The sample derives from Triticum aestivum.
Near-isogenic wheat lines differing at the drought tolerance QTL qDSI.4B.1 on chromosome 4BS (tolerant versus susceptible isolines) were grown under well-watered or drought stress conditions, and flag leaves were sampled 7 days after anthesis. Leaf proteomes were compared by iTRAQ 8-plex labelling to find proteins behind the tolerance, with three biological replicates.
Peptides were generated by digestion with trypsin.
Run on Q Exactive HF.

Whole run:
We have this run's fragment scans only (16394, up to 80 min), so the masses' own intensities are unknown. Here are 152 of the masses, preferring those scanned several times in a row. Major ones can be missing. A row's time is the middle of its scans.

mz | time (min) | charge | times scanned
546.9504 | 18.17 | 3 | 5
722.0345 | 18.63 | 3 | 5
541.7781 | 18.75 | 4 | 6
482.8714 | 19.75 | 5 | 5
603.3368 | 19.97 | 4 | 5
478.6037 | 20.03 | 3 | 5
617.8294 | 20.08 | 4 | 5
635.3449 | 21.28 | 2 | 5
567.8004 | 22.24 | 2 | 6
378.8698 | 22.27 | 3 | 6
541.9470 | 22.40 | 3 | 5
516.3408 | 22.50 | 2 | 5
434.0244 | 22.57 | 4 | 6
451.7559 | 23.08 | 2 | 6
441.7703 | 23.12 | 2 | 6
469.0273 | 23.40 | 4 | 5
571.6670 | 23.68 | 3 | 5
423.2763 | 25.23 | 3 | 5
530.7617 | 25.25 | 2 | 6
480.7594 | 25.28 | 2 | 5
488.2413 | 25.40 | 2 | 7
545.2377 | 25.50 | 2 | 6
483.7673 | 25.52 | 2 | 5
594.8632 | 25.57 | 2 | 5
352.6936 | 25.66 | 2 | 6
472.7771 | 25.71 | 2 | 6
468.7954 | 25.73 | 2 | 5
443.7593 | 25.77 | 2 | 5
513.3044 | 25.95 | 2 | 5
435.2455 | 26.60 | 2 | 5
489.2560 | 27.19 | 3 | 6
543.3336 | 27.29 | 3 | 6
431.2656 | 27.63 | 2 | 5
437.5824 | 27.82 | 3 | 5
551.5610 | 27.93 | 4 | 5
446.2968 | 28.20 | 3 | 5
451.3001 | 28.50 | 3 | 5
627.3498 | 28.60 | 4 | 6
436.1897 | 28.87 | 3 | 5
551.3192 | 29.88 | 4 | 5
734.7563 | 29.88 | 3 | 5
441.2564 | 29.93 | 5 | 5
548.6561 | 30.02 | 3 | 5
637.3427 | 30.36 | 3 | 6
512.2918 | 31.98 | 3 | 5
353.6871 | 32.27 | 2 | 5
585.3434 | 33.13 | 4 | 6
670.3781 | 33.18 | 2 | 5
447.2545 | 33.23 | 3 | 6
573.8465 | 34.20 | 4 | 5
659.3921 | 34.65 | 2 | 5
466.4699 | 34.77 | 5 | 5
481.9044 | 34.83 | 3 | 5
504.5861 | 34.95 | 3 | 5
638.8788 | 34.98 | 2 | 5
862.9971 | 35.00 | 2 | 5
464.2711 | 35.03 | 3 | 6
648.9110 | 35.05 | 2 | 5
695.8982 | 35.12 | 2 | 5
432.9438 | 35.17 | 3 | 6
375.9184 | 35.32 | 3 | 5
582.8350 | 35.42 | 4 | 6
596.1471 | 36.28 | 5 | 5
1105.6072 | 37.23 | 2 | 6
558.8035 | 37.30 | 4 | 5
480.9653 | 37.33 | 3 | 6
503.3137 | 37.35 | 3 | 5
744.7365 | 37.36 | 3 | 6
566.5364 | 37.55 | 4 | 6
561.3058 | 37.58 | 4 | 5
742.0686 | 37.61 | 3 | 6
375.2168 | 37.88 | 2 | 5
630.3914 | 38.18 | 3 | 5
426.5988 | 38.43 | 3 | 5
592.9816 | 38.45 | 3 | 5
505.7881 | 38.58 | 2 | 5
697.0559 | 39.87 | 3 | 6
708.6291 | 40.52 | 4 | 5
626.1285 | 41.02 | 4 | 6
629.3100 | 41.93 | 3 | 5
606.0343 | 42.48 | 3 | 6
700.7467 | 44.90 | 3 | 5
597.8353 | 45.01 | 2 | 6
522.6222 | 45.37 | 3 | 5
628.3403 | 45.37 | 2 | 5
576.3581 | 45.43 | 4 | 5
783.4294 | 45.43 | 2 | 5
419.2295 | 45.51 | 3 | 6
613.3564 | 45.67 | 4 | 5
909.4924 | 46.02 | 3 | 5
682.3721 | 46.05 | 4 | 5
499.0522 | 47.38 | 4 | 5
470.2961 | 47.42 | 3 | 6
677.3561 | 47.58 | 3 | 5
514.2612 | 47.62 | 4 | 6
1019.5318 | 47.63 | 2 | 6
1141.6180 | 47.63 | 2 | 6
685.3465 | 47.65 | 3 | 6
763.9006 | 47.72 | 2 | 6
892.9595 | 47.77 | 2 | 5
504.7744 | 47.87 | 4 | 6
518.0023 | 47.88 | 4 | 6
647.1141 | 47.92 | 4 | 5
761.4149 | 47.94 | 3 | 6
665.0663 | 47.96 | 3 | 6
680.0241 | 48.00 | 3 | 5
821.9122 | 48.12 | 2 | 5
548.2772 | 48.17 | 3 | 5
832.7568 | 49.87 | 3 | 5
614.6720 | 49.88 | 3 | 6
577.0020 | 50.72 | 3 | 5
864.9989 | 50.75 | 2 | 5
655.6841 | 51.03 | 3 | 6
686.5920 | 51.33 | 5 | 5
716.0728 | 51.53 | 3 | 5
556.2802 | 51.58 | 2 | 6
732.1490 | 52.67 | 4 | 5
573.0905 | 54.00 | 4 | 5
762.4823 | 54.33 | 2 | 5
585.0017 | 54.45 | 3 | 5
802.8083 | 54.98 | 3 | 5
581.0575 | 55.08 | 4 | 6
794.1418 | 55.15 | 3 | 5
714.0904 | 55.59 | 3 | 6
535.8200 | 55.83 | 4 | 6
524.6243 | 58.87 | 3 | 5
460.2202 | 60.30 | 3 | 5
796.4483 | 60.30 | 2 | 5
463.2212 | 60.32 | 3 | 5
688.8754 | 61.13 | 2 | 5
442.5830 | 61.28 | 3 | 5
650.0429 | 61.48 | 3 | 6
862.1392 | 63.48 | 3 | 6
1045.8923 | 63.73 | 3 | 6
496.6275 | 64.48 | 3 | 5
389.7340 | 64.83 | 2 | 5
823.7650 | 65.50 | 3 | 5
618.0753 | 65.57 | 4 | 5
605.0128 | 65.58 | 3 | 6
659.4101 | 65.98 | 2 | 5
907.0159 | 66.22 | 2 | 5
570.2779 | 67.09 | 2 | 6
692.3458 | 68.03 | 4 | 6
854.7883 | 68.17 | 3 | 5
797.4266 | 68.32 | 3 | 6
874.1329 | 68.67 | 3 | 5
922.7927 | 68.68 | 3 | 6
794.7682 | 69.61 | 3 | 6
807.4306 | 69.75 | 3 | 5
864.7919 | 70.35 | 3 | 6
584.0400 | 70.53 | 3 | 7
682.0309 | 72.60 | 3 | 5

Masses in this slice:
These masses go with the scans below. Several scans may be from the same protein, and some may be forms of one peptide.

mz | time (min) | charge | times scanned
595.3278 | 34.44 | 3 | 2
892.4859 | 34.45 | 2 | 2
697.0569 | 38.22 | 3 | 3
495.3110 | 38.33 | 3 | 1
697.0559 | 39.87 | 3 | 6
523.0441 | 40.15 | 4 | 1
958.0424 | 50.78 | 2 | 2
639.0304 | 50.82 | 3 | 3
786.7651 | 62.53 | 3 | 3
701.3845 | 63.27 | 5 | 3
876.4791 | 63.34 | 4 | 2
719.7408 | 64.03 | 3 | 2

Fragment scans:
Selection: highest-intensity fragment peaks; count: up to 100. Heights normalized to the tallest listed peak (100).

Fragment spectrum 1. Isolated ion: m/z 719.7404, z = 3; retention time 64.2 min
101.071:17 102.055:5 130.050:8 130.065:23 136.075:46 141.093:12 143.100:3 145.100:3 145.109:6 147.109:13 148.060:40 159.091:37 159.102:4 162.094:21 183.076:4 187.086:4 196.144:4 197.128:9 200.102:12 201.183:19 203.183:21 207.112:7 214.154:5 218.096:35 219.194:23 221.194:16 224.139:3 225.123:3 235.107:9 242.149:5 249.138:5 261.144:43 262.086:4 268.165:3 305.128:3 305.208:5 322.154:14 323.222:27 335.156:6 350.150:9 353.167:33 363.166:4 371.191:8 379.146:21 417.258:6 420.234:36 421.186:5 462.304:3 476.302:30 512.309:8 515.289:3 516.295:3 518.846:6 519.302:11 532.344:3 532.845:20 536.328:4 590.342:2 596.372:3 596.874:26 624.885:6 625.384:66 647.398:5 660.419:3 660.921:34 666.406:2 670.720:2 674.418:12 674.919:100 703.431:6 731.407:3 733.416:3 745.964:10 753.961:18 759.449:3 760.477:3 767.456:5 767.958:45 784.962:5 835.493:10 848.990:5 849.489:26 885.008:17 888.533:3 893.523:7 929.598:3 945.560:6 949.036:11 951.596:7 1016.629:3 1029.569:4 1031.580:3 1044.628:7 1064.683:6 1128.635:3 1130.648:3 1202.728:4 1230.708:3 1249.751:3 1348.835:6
Call: (+304.21)-DVK(+304.21)IQGVWYAQLE - 99%
Peak labels: 148.060: y1, 261.144: y2, 420.234: b1, 519.302: b2, 951.596: b3, 476.302: b3^2, 1064.683: b4, 532.845: b4^2, 596.874: b5^2, 1249.751: b6, 625.384: b6^2, 1348.835: b7, 674.919: b7^2, 767.958: b8^2, 849.489: b9^2, 885.008: b10^2, 949.036: b11^2, 130.050: y1-18, 371.191: y3-18, 666.406: b7-17^2, 759.449: b8-17^2, 200.102: int(AQ), 207.112: int(YA-28), 214.154: int(IQ-28), 235.107: int(YA), 242.149: int(IQ), 322.154: int(WY-28), 350.150: int(WY), 363.166: int(YAQ), 421.186: int(WYA), 101.071: Imm-Q, 102.055: Imm-E, 136.075: Imm-Y, 159.091: Imm-W, 305.208: whole tag

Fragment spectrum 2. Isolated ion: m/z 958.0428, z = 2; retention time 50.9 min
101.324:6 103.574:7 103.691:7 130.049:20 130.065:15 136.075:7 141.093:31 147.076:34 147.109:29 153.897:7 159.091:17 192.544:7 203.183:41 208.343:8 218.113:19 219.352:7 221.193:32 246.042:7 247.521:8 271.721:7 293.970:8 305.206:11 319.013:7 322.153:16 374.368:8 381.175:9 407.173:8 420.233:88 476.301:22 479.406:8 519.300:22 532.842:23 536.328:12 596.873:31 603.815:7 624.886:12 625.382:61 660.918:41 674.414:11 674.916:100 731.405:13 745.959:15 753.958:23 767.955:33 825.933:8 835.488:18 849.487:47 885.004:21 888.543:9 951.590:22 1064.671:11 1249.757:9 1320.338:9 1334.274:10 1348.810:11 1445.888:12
Against scan 1, this peptide measures about 242.13 Da lighter. The peaks in common include scan 1's b4, b5^2, b6, b6^2, b7^2, b8^2, b9^2 and b10^2.
Call: (+304.21)-DVK(+304.21)IQGVWYAQ - 99%
Peak labels: 147.076: y1, 218.113: y2, 381.175: y3, 420.233: b1, 519.300: b2, 951.590: b3, 1064.671: b4, 596.873: b5^2, 1249.757: b6, 625.382: b6^2, 674.916: b7^2, 767.955: b8^2, 849.487: b9^2, 885.004: b10^2, 130.049: y1-17, 136.075: Imm-Y, 159.091: Imm-W

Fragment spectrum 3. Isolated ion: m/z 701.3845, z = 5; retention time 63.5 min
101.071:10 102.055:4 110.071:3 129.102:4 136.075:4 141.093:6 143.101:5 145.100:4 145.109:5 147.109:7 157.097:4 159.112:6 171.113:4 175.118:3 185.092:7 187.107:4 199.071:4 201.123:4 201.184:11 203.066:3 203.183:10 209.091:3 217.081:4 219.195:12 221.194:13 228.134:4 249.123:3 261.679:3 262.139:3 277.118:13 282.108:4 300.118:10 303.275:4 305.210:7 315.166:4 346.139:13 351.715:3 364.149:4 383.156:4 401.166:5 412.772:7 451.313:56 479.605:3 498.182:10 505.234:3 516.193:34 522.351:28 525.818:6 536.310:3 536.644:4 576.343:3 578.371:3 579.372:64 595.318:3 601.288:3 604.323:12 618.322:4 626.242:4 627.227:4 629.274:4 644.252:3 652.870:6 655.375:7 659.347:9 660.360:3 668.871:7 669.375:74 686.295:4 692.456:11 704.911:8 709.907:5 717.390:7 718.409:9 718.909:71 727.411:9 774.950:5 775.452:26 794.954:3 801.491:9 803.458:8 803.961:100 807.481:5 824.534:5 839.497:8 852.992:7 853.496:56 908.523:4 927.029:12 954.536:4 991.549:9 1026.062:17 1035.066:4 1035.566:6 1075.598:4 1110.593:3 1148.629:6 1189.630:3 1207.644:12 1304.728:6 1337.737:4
Call: (+304.21)-SK(+304.21)PETGEVIGVFESVQPSDTDLGAK(+304.21) - 99%
Peak labels: 451.313: y1, 522.351: y2, 261.679: y2^2, 579.372: y3, 692.456: y4, 807.481: y5, 908.523: y6, 1110.593: y8, 1207.644: y9, 604.323: y9^2, 824.534: b2, 412.772: b2^2, 525.818: b4^2, 576.343: b5^2, 1337.737: b7, 669.375: b7^2, 718.909: b8^2, 775.452: b9^2, 803.961: b10^2, 853.496: b11^2, 927.029: b12^2, 991.549: b13^2, 1035.066: b14^2, 1148.629: b16^2, 1189.630: y9-18, 595.318: y9-18^2, 659.347: y10-18^2, 709.907: b8-18^2, 794.954: b10-18^2, 1026.062: b14-18^2, 1075.598: b15-18^2, 129.102: int(GV-28), 157.097: int(GV), 159.112: int(SV-28), 171.113: int(IG), 185.092: int(PS), 187.107: int(SV), 199.071: int(ES-18), 203.066: int(SD), 217.081: int(ES), 228.134: int(VQ), 249.123: int(FE-28), 277.118: int(FE), 282.108: int(PSD-18), 300.118: int(PSD), 315.166: int(SVQ), 346.139: int(FES-18), 364.149: int(FES), 401.166: int(PSDT), 516.193: int(PSDTD), 629.274: int(PSDTDL), 101.071: Imm-Q, 102.055: Imm-E, 305.210: whole tag, 1035.566: b14^2 13C

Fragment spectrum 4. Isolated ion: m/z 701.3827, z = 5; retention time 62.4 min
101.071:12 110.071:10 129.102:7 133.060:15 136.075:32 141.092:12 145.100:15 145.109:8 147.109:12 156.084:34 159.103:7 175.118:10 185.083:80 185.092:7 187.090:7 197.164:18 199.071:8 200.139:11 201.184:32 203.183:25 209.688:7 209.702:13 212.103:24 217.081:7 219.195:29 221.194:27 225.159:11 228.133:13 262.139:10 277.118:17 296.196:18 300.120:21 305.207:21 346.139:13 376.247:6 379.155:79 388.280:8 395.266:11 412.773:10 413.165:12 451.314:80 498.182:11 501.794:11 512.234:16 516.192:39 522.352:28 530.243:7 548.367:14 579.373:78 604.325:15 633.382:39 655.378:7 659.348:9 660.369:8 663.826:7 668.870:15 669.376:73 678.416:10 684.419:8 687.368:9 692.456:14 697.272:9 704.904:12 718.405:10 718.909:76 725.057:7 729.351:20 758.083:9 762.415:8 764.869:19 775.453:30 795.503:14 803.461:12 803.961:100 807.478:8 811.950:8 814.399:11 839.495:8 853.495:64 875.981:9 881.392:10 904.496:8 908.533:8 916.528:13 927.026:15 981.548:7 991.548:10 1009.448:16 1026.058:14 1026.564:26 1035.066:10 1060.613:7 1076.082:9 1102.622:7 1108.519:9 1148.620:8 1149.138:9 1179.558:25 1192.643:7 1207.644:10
The same precursor as scan 3. Shared peaks include that scan's y1, y2, y3, y4, y5, y6, y9 and y9^2.
Call: (+304.21)-SK(+304.21)PETGEVIGVFESVQPSDTDLGAK(+304.21) - 99%
Peak labels: 451.314: y1, 522.352: y2, 579.373: y3, 692.456: y4, 807.478: y5, 908.533: y6, 1207.644: y9, 604.325: y9^2, 412.773: b2^2, 669.376: b7^2, 718.909: b8^2, 775.453: b9^2, 803.961: b10^2, 853.495: b11^2, 927.026: b12^2, 991.548: b13^2, 1035.066: b14^2, 1148.620: b16^2, 659.348: y10-18^2, 660.369: b7-18^2, 1026.058: b14-18^2, 1076.082: b15-17^2, 300.120: int(PSD), 516.192: int(PSDTD), 101.071: Imm-Q, 1026.564: b14-18^2 13C

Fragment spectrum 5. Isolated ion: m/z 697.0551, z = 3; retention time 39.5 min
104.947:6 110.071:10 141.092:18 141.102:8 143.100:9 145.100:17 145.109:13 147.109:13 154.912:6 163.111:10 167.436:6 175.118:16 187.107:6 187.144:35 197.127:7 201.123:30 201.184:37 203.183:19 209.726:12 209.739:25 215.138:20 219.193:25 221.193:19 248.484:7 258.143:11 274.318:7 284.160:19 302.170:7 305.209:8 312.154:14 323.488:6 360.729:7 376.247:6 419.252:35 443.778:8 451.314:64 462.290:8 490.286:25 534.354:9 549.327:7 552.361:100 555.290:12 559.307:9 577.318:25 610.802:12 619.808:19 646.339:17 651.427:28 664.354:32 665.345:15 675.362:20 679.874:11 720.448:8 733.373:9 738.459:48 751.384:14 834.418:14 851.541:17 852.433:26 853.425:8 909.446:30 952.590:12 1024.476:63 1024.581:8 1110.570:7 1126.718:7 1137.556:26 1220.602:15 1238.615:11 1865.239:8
Call: (+304.21)-NASSSTGN(+0.98)ITLSVTK(+304.21) - 99%
Peak labels: 451.314: y1, 552.361: y2, 651.427: y3, 738.459: y4, 851.541: y5, 952.590: y6, 419.252: b1, 490.286: b2, 577.318: b3, 664.354: b4, 751.384: b5, 852.433: b6, 909.446: b7, 1024.476: b8, 1137.556: b9, 1238.615: b10, 534.354: y2-18, 720.448: y4-18, 360.729: y4-18^2, 559.307: b3-18, 646.339: b4-18, 733.373: b5-18, 834.418: b6-18, 1220.602: b10-18, 462.290: a2, 549.327: a3, 187.107: int(SV), 187.144: int(IT-28), 197.127: int(IT-18), 201.123: int(LS), 215.138: int(IT), 284.160: int(TLS-18), 302.170: int(TLS), 305.209: whole tag

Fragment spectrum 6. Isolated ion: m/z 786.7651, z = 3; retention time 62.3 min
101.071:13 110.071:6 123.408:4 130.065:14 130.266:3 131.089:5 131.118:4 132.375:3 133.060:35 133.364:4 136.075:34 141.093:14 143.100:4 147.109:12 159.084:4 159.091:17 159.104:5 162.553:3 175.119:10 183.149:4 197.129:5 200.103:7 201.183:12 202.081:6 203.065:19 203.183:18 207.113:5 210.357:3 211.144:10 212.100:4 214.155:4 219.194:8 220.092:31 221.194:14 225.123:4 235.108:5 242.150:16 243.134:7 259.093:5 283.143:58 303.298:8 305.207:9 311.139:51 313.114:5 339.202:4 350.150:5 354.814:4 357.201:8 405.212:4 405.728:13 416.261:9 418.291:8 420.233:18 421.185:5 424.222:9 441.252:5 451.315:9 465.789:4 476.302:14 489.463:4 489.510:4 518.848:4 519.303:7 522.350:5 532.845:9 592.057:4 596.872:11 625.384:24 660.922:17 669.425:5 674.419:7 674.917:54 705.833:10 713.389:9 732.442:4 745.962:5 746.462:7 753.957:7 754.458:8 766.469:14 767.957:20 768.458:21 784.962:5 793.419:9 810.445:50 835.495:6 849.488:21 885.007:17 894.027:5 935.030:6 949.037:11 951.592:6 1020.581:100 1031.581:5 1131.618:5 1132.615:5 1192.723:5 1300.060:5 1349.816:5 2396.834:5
Compared with scan 1, the neutral mass is about 201.07 Da heavier. Shared peaks include scan 1's b4^2, b5^2, b6^2, b7^2, b8^2, b9^2, b10^2 and b11^2.
Call: (+304.21)-DVK(+304.21)IQGVWYAQLESN - 99%
Peak labels: 133.060: y1, 220.092: y2, 420.233: b1, 519.303: b2, 951.592: b3, 476.302: b3^2, 532.845: b4^2, 596.872: b5^2, 625.384: b6^2, 674.917: b7^2, 767.957: b8^2, 849.488: b9^2, 885.007: b10^2, 949.037: b11^2, 202.081: y2-18, 203.065: y2-17, 421.185: int(WYA), 101.071: Imm-Q, 136.075: Imm-Y, 159.091: Imm-W, 305.207: whole tag, 768.458: b8^2 13C

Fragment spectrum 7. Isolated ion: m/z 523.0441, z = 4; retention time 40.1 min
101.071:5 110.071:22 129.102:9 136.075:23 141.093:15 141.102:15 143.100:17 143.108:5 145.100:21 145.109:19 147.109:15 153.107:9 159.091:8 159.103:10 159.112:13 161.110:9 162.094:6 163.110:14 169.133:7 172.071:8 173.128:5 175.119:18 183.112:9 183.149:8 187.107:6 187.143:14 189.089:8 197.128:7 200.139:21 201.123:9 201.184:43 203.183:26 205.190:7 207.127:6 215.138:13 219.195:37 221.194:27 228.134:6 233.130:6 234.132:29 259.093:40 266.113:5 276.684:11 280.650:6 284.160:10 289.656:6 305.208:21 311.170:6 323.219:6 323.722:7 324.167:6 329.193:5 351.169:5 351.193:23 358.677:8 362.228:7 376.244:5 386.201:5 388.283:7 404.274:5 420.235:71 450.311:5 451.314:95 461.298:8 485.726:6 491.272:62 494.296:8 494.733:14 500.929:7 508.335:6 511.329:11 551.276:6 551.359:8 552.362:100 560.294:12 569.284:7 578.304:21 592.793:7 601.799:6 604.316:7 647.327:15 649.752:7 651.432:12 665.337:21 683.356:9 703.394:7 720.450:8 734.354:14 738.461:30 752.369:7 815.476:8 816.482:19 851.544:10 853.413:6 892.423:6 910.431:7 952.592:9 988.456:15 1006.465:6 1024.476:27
Same neutral mass as scan 5, in a different charge state. A modification may sit on another residue here, which would move the fragments between the two sites. The peaks in common include that scan's b8, y1, y2, y3, y4, y5 and y6.
Call: (+304.21)-N(+0.98)ASSSTGNITLSVTK(+304.21) - 99%
Peak labels: 451.314: y1, 552.362: y2, 276.684: y2^2, 651.432: y3, 738.461: y4, 851.544: y5, 952.592: y6, 420.235: b1, 491.272: b2, 578.304: b3, 665.337: b4, 752.369: b5, 853.413: b6, 910.431: b7, 1024.476: b8, 720.450: y4-18, 560.294: b3-18, 647.327: b4-18, 734.354: b5-18, 892.423: b7-18, 1006.465: b8-18, 386.201: int(TGNI), 305.208: whole tag

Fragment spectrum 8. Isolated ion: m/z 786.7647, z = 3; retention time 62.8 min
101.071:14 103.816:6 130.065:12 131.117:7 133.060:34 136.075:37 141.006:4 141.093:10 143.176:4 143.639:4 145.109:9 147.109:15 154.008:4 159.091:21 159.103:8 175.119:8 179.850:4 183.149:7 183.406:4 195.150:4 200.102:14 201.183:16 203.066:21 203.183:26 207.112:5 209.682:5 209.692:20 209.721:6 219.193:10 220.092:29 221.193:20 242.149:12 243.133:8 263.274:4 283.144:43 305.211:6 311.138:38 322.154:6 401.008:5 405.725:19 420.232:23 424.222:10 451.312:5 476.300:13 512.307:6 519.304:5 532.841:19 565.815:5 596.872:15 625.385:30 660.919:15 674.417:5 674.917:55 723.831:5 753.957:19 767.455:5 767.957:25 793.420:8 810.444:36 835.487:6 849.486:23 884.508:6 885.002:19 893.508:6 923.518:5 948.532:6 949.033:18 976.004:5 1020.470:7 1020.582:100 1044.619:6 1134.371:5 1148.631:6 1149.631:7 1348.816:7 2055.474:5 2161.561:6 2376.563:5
Same precursor as scan 6. Recurring here: that scan's b6^2, b7^2, b8^2, b9^2, b10^2, b11^2, y1 and y2.
Call: (+304.21)-DVK(+304.21)IQGVWYAQLESN - 99%
Peak labels: 133.060: y1, 220.092: y2, 420.232: b1, 519.304: b2, 476.300: b3^2, 532.841: b4^2, 596.872: b5^2, 625.385: b6^2, 1348.816: b7, 674.917: b7^2, 767.957: b8^2, 849.486: b9^2, 885.002: b10^2, 949.033: b11^2, 203.066: y2-17, 101.071: Imm-Q, 136.075: Imm-Y, 159.091: Imm-W, 305.211: whole tag

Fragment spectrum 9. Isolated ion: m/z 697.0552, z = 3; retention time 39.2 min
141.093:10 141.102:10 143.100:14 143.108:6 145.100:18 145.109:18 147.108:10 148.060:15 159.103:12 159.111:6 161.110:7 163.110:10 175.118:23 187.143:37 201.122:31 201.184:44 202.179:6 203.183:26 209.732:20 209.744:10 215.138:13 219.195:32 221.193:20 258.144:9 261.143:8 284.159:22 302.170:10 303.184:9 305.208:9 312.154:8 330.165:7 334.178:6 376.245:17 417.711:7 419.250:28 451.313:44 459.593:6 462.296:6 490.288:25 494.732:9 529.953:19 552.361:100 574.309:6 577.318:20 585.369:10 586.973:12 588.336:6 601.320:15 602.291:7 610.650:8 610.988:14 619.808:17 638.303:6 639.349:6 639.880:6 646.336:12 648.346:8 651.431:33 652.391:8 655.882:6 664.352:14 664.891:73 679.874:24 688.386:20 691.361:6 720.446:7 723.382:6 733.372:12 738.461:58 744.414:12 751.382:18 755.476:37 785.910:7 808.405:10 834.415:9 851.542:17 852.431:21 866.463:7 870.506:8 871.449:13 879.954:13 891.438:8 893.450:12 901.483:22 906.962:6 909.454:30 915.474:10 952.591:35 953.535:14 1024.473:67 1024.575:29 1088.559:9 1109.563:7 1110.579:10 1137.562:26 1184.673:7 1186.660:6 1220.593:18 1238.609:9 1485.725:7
The same precursor as scan 5 and at about the same time. The peaks in common include scan 5's b9, b10, y1, y2, y3, y4, y5 and y6.
Call: (+304.21)-NASSSTGN(+0.98)ITLSVTK(+304.21) - 99%
Peak labels: 451.313: y1, 552.361: y2, 651.431: y3, 738.461: y4, 851.542: y5, 952.591: y6, 419.250: b1, 490.288: b2, 577.318: b3, 664.352: b4, 751.382: b5, 852.431: b6, 909.454: b7, 1024.473: b8, 1137.562: b9, 1238.609: b10, 720.446: y4-18, 646.336: b4-18, 733.372: b5-18, 834.415: b6-18, 891.438: b7-18, 1220.593: b10-18, 462.296: a2, 1109.563: a9, 284.159: int(TLS-18), 302.170: int(TLS), 312.154: int(N(+0.98)IT-18), 330.165: int(N(+0.98)IT), 305.208: whole tag

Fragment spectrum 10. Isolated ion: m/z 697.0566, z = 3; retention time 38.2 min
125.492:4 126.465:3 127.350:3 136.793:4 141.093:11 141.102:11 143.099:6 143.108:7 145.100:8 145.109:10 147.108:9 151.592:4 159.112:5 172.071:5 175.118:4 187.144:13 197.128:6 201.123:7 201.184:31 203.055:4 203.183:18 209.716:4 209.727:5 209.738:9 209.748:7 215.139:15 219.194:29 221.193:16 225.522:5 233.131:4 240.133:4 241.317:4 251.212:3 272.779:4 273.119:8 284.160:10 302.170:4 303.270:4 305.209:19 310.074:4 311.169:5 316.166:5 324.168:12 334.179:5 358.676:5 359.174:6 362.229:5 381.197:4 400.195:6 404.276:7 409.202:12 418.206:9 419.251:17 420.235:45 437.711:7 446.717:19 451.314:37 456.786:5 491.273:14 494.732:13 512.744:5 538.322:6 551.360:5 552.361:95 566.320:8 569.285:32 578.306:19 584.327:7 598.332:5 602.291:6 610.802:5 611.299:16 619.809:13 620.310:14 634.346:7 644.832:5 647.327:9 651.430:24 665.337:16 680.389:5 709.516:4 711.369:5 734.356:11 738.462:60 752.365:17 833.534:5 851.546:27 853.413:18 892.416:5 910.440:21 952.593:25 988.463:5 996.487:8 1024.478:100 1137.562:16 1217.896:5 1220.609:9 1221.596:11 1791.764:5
Same neutral mass as scan 7, in a different charge state, but 2 min earlier. Shared peaks include that scan's b7, b8, y1, y2, y3, y4, y5 and y6.
Call: (+304.21)-N(+0.98)ASSSTGNITLSVTK(+304.21) - 98%
Peak labels: 451.314: y1, 552.361: y2, 651.430: y3, 738.462: y4, 851.546: y5, 952.593: y6, 420.235: b1, 491.273: b2, 578.306: b3, 665.337: b4, 752.365: b5, 853.413: b6, 910.440: b7, 1024.478: b8, 1137.562: b9, 833.534: y5-18, 647.327: b4-18, 734.356: b5-18, 892.416: b7-18, 1220.609: b10-18, 996.487: a8, 172.071: int(GN), 187.144: int(IT-28), 197.128: int(IT-18), 201.123: int(LS), 215.139: int(IT), 273.119: int(TGN), 284.160: int(TLS-18), 302.170: int(TLS), 305.209: whole tag

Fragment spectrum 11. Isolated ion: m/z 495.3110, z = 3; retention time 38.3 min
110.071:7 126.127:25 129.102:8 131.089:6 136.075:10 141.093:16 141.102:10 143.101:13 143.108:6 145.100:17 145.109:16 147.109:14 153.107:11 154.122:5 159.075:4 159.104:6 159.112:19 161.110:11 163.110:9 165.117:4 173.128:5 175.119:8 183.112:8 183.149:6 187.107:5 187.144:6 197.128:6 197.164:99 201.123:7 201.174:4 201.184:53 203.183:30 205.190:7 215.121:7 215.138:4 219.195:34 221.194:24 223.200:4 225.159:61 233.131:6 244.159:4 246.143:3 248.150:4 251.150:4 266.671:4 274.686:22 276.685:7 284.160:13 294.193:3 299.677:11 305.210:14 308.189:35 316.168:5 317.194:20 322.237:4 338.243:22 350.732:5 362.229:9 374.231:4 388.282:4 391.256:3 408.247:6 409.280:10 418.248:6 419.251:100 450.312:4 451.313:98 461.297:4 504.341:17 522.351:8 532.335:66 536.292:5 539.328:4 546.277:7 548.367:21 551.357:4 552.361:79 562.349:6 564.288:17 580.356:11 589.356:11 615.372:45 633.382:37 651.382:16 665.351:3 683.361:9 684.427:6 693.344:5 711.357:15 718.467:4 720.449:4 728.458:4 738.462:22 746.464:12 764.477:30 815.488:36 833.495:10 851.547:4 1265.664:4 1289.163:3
Relative to scan 5, this peptide measures about 605.23 Da lighter. The peaks in common include that scan's b1, y1, y2, y4 and y5. Moved by the same mass: that scan's b9 to 532.335 (b2 here), b10 to 633.382 (b3 here).
Call: (+304.21)-NITLSVTK(+304.21) - 90%
Peak labels: 451.313: y1, 552.361: y2, 276.685: y2^2, 738.462: y4, 851.547: y5, 419.251: b1, 532.335: b2, 633.382: b3, 746.464: b4, 833.495: b5, 720.449: y4-18, 615.372: b3-18, 728.458: b4-18, 815.488: b5-18, 391.256: a1, 504.341: a2, 718.467: a4, 305.210: whole tag

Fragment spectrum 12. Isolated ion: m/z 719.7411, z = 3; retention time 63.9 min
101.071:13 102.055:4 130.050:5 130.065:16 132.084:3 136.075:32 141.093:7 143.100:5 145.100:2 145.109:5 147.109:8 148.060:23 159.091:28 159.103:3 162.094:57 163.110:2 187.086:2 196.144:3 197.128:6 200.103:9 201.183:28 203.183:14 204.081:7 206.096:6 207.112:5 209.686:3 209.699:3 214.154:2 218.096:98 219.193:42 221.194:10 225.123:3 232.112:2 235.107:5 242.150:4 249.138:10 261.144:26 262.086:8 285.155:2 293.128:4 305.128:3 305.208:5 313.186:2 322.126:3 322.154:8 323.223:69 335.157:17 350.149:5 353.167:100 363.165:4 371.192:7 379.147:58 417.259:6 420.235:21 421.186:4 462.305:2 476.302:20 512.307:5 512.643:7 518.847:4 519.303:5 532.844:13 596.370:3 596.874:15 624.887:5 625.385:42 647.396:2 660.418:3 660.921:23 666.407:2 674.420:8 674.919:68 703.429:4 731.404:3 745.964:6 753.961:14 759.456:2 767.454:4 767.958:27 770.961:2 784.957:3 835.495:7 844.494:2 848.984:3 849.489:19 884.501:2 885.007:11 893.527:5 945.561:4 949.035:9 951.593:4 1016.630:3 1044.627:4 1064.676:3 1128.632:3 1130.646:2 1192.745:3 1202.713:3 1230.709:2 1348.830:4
Same precursor as scan 1 and at about the same time. Recurring here: that scan's b7, b7^2, b8^2, b9^2, b10^2, b11^2, y1 and y2.
Call: (+304.21)-DVK(+304.21)IQGVWYAQLE - 99%
Peak labels: 148.060: y1, 261.144: y2, 420.235: b1, 519.303: b2, 951.593: b3, 476.302: b3^2, 1064.676: b4, 532.844: b4^2, 1192.745: b5, 596.874: b5^2, 625.385: b6^2, 1348.830: b7, 674.919: b7^2, 767.958: b8^2, 849.489: b9^2, 885.007: b10^2, 949.035: b11^2, 130.050: y1-18, 371.192: y3-18, 666.407: b7-17^2, 285.155: int(QGV), 313.186: int(AQL), 363.165: int(YAQ), 421.186: int(WYA), 101.071: Imm-Q, 102.055: Imm-E, 136.075: Imm-Y, 159.091: Imm-W, 305.208: whole tag

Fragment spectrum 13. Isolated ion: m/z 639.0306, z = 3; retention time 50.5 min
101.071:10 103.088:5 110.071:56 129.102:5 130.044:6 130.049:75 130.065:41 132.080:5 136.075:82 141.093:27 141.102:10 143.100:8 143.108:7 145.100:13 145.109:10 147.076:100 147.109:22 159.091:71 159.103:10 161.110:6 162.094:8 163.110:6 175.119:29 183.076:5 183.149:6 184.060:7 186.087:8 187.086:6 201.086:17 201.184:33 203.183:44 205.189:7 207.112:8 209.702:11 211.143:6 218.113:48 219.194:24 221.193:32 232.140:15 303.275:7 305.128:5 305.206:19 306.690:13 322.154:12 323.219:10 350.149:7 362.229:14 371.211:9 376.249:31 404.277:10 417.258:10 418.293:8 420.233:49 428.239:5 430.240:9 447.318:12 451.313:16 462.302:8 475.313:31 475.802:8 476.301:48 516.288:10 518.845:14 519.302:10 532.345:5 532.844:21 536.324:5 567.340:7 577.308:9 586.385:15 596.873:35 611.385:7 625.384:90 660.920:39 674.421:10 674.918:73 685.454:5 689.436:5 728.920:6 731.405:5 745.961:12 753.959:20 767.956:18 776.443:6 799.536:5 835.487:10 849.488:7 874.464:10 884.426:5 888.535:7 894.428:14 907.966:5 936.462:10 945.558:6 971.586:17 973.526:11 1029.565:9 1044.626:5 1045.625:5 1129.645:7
Same neutral mass as scan 2, in a different charge state and at about the same time. The peaks in common include scan 2's b2, b5^2, b6^2, b7^2, b8^2, b9^2, y1 and y2.
Call: (+304.21)-DVK(+304.21)IQGVWYAQ - 99%
Peak labels: 147.076: y1, 218.113: y2, 420.233: b1, 519.302: b2, 476.301: b3^2, 532.844: b4^2, 596.873: b5^2, 625.384: b6^2, 674.918: b7^2, 767.956: b8^2, 849.488: b9^2, 130.049: y1-17, 201.086: y2-17, 186.087: int(QG), 322.154: int(WY-28), 350.149: int(WY), 101.071: Imm-Q, 136.075: Imm-Y, 159.091: Imm-W

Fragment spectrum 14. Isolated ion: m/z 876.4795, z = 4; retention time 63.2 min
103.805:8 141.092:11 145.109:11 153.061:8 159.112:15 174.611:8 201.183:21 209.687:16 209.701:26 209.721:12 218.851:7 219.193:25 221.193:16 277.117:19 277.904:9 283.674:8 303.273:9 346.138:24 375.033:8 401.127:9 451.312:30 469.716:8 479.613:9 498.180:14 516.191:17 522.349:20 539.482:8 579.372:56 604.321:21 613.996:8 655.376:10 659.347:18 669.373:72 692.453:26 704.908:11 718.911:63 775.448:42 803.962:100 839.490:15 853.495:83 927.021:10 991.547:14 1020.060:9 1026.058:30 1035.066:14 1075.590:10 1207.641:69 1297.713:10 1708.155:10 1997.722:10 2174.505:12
The same neutral mass as scan 3, in a different charge state and at about the same time. The peaks in common include that scan's b13^2, b14^2, y1, y2, y3, y4, y9 and y9^2.
Call: (+304.21)-SK(+304.21)PETGEVIGVFESVQPSDTDLGAK(+304.21) - 99%
Peak labels: 451.312: y1, 522.349: y2, 579.372: y3, 692.453: y4, 1207.641: y9, 604.321: y9^2, 669.373: b7^2, 718.911: b8^2, 775.448: b9^2, 803.962: b10^2, 853.495: b11^2, 927.021: b12^2, 991.547: b13^2, 1035.066: b14^2, 659.347: y10-18^2, 1026.058: b14-18^2, 1075.590: b15-18^2, 277.117: int(FE), 516.191: int(PSDTD)

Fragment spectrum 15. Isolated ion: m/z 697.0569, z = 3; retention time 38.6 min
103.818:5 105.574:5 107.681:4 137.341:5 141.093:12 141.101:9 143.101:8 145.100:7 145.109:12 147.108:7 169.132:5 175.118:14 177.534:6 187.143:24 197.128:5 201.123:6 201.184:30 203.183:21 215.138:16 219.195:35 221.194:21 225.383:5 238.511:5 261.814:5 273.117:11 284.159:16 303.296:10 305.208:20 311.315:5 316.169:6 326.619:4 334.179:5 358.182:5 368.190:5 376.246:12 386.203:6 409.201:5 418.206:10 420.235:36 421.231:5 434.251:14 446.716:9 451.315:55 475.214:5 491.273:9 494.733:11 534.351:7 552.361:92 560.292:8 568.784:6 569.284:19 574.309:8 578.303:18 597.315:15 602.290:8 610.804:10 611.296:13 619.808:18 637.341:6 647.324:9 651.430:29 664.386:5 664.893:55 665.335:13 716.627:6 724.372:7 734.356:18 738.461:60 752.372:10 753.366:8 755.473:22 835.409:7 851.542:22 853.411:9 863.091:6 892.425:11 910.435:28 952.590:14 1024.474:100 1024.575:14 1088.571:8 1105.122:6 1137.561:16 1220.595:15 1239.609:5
The same precursor as scan 10 and at about the same time. Shared peaks include scan 10's b8, b9, y1, y2, y3, y4, y5 and y6.
Call: (+304.21)-N(+0.98)ASSSTGNITLSVTK(+304.21) - 99%
Peak labels: 451.315: y1, 552.361: y2, 651.430: y3, 738.461: y4, 851.542: y5, 952.590: y6, 420.235: b1, 491.273: b2, 578.303: b3, 665.335: b4, 752.372: b5, 853.411: b6, 910.435: b7, 1024.474: b8, 1137.561: b9, 534.351: y2-18, 560.292: b3-18, 647.324: b4-18, 734.356: b5-18, 835.409: b6-18, 892.425: b7-18, 1220.595: b10-18, 637.341: a4, 724.372: a5, 187.143: int(IT-28), 197.128: int(IT-18), 201.123: int(LS), 215.138: int(IT), 273.117: int(TGN), 386.203: int(TGNI), 305.208: whole tag

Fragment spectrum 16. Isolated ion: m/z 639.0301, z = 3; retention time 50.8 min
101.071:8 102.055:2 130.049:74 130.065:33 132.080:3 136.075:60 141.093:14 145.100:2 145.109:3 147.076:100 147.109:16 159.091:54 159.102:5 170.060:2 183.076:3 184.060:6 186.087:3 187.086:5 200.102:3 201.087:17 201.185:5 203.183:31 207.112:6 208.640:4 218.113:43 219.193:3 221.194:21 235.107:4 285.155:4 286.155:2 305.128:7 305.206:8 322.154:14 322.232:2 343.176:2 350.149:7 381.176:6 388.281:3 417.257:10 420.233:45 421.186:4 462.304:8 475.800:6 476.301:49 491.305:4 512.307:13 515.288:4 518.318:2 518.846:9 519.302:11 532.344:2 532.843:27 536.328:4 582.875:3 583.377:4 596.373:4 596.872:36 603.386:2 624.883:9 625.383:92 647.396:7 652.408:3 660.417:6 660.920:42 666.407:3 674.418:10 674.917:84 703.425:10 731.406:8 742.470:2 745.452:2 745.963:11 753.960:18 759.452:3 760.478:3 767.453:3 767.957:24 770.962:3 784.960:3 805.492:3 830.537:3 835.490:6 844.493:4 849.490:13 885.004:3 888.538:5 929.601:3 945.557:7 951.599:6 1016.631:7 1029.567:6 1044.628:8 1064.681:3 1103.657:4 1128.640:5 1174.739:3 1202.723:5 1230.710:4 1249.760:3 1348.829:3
Same precursor as scan 13 and at about the same time. Shared peaks include scan 13's b4^2, b5^2, b6^2, b7^2, b8^2, b9^2, y1 and y2.
Call: (+304.21)-DVK(+304.21)IQGVWYAQ - 90%
Peak labels: 147.076: y1, 218.113: y2, 381.176: y3, 420.233: b1, 519.302: b2, 951.599: b3, 476.301: b3^2, 1064.681: b4, 532.843: b4^2, 596.872: b5^2, 1249.760: b6, 625.383: b6^2, 1348.829: b7, 674.917: b7^2, 767.957: b8^2, 849.490: b9^2, 885.004: b10^2, 130.049: y1-17, 200.102: y2-18, 201.087: y2-17, 1174.739: b5-18, 666.407: b7-17^2, 491.305: a2, 186.087: int(QG), 207.112: int(YA-28), 235.107: int(YA), 285.155: int(QGV), 286.155: int(VW), 322.154: int(WY-28), 343.176: int(GVW), 350.149: int(WY), 421.186: int(WYA), 101.071: Imm-Q, 136.075: Imm-Y, 159.091: Imm-W

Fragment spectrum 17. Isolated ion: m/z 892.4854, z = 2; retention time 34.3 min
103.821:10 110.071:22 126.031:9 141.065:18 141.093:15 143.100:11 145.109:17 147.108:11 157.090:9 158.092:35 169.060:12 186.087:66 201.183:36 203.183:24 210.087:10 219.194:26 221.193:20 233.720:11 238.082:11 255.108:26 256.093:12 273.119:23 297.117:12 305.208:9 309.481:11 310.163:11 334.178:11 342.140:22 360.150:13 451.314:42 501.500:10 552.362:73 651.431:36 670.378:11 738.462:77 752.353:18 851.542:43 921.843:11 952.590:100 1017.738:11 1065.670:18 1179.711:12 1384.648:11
Relative to scan 11, this peptide measures about 300.05 Da heavier. Shared peaks include scan 11's y1, y2, y4 and y5.
Call: NASSSTGNITLSVTK(+304.21) - 99%
Peak labels: 451.314: y1, 552.362: y2, 651.431: y3, 738.462: y4, 851.542: y5, 952.590: y6, 1065.670: y7, 1179.711: y8, 186.087: b2, 273.119: b3, 360.150: b4, 169.060: b2-17, 255.108: b3-18, 256.093: b3-17, 342.140: b4-18, 158.092: a2, 305.208: whole tag

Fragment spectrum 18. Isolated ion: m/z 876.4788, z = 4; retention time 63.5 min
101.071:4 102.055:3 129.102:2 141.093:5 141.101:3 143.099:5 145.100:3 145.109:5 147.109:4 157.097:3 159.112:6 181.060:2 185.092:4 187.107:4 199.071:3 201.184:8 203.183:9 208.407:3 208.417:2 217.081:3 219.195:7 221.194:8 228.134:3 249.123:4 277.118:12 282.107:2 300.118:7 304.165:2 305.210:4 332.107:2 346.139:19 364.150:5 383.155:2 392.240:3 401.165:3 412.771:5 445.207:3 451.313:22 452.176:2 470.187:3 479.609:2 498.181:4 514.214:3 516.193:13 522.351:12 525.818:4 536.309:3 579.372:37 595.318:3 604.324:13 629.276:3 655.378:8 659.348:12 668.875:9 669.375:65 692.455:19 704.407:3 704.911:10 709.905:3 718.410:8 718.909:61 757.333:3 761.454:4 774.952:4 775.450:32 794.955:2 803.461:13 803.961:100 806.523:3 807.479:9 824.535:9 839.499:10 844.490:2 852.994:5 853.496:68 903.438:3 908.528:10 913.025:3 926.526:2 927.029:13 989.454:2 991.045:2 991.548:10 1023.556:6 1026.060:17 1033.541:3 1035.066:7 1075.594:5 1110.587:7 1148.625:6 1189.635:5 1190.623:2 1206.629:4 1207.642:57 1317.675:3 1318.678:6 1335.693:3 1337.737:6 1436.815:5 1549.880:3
Same neutral mass as scan 3, at another charge and at about the same time. The peaks in common include that scan's y2, y3, y4, y5, y6, y8, y9 and y9^2.
Call: (+304.21)-SK(+304.21)PETGEVIGVFESVQPSDTDLGAK(+304.21) - 99%
Peak labels: 451.313: y1, 522.351: y2, 579.372: y3, 692.455: y4, 807.479: y5, 908.528: y6, 1023.556: y7, 1110.587: y8, 1207.642: y9, 604.324: y9^2, 1335.693: y10, 392.240: b1, 824.535: b2, 412.771: b2^2, 525.818: b4^2, 1337.737: b7, 669.375: b7^2, 1436.815: b8, 718.909: b8^2, 1549.880: b9, 775.450: b9^2, 803.961: b10^2, 853.496: b11^2, 927.029: b12^2, 991.548: b13^2, 1035.066: b14^2, 1148.625: b16^2, 1189.635: y9-18, 1190.623: y9-17, 595.318: y9-18^2, 1317.675: y10-18, 1318.678: y10-17, 659.348: y10-18^2, 806.523: b2-18, 709.905: b8-18^2, 794.955: b10-18^2, 844.490: b11-18^2, 1026.060: b14-18^2, 1075.594: b15-18^2, 129.102: int(GV-28), 157.097: int(GV), 159.112: int(SV-28), 185.092: int(PS), 187.107: int(SV), 199.071: int(ES-18), 217.081: int(ES), 228.134: int(VQ), 249.123: int(FE-28), 277.118: int(FE), 282.107: int(PSD-18), 300.118: int(PSD), 304.165: int(GVF), 332.107: int(DTD), 346.139: int(FES-18), 364.150: int(FES), 401.165: int(PSDT), 514.214: int(PETGE), 516.193: int(PSDTD), 629.276: int(PSDTDL), 101.071: Imm-Q, 102.055: Imm-E, 305.210: whole tag

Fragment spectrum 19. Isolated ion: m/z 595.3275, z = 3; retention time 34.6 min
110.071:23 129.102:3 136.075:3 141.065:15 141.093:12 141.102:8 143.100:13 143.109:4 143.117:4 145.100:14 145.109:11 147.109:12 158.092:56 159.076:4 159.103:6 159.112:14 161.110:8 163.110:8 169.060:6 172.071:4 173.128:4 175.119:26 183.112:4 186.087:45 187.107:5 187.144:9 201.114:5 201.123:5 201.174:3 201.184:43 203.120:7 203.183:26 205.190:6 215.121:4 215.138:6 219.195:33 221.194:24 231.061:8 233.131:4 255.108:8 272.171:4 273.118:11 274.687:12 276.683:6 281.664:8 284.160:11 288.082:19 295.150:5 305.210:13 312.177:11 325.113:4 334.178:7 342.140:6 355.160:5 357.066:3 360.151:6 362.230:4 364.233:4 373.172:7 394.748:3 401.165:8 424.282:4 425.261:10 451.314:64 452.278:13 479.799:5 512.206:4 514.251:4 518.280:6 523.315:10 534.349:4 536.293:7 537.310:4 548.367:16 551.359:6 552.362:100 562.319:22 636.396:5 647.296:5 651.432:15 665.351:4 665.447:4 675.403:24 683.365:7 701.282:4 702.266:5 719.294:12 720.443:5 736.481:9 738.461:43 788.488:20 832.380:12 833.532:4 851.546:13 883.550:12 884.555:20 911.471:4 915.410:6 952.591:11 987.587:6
Same neutral mass as scan 17, in a different charge state and at about the same time. Shared peaks include scan 17's b3, b4, y1, y2, y3, y4, y5 and y6.
Call: NASSSTGNITLSVTK(+304.21) - 99%
Peak labels: 451.314: y1, 552.362: y2, 276.683: y2^2, 651.432: y3, 738.461: y4, 851.546: y5, 952.591: y6, 186.087: b2, 273.118: b3, 360.151: b4, 719.294: b8, 832.380: b9, 534.349: y2-18, 720.443: y4-18, 833.532: y5-18, 169.060: b2-17, 255.108: b3-18, 342.140: b4-18, 701.282: b8-18, 702.266: b8-17, 915.410: b10-18, 158.092: a2, 305.210: whole tag

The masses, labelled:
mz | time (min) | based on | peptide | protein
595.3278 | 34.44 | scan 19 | NASSSTGNITLSVTK(+304.21) | 33 kDa subunit of oxygen evolving system of photosystem II (A0A9R1J1K1)
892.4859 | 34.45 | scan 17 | NASSSTGNITLSVTK(+304.21) | 33 kDa subunit of oxygen evolving system of photosystem II (A0A9R1J1K1)
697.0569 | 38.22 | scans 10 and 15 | (+304.21)-N(+0.98)ASSSTGNITLSVTK(+304.21) | 33 kDa subunit of oxygen evolving system of photosystem II (A0A9R1J1K1)
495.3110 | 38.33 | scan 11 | (+304.21)-NITLSVTK(+304.21) | 33 kDa subunit of oxygen evolving system of photosystem II (A0A9R1J1K1)
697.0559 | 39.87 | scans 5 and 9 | (+304.21)-NASSSTGN(+0.98)ITLSVTK(+304.21) | 33 kDa subunit of oxygen evolving system of photosystem II (A0A9R1J1K1)
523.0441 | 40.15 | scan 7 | (+304.21)-N(+0.98)ASSSTGNITLSVTK(+304.21) | 33 kDa subunit of oxygen evolving system of photosystem II (A0A9R1J1K1)
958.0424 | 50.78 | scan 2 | (+304.21)-DVK(+304.21)IQGVWYAQ | 33 kDa subunit of oxygen evolving system of photosystem II (A0A9R1J1K1)
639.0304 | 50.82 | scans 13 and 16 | (+304.21)-DVK(+304.21)IQGVWYAQ | 33 kDa subunit of oxygen evolving system of photosystem II (A0A9R1J1K1)
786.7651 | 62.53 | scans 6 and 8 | (+304.21)-DVK(+304.21)IQGVWYAQLESN | 33 kDa subunit of oxygen evolving system of photosystem II (A0A9R1J1K1)
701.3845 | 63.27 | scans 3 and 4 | (+304.21)-SK(+304.21)PETGEVIGVFESVQPSDTDLGAK(+304.21) | 33 kDa subunit of oxygen evolving system of photosystem II (A0A9R1J1K1)
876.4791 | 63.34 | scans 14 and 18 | (+304.21)-SK(+304.21)PETGEVIGVFESVQPSDTDLGAK(+304.21) | 33 kDa subunit of oxygen evolving system of photosystem II (A0A9R1J1K1)
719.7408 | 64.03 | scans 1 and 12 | (+304.21)-DVK(+304.21)IQGVWYAQLE | 33 kDa subunit of oxygen evolving system of photosystem II (A0A9R1J1K1)

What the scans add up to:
- Scans 1, 2, 3, 4, 5, 6, 7, 8, 9, 10, 11, 12, 13, 14, 15, 16, 17, 18 and 19: 6 peptides of 33 kDa subunit of oxygen evolving system of photosystem II (CAMPLR22A2D_LOCUS2439, A0A9R1J1K1). These scans cover residues 275-314 and 318-332 of its 332 residues.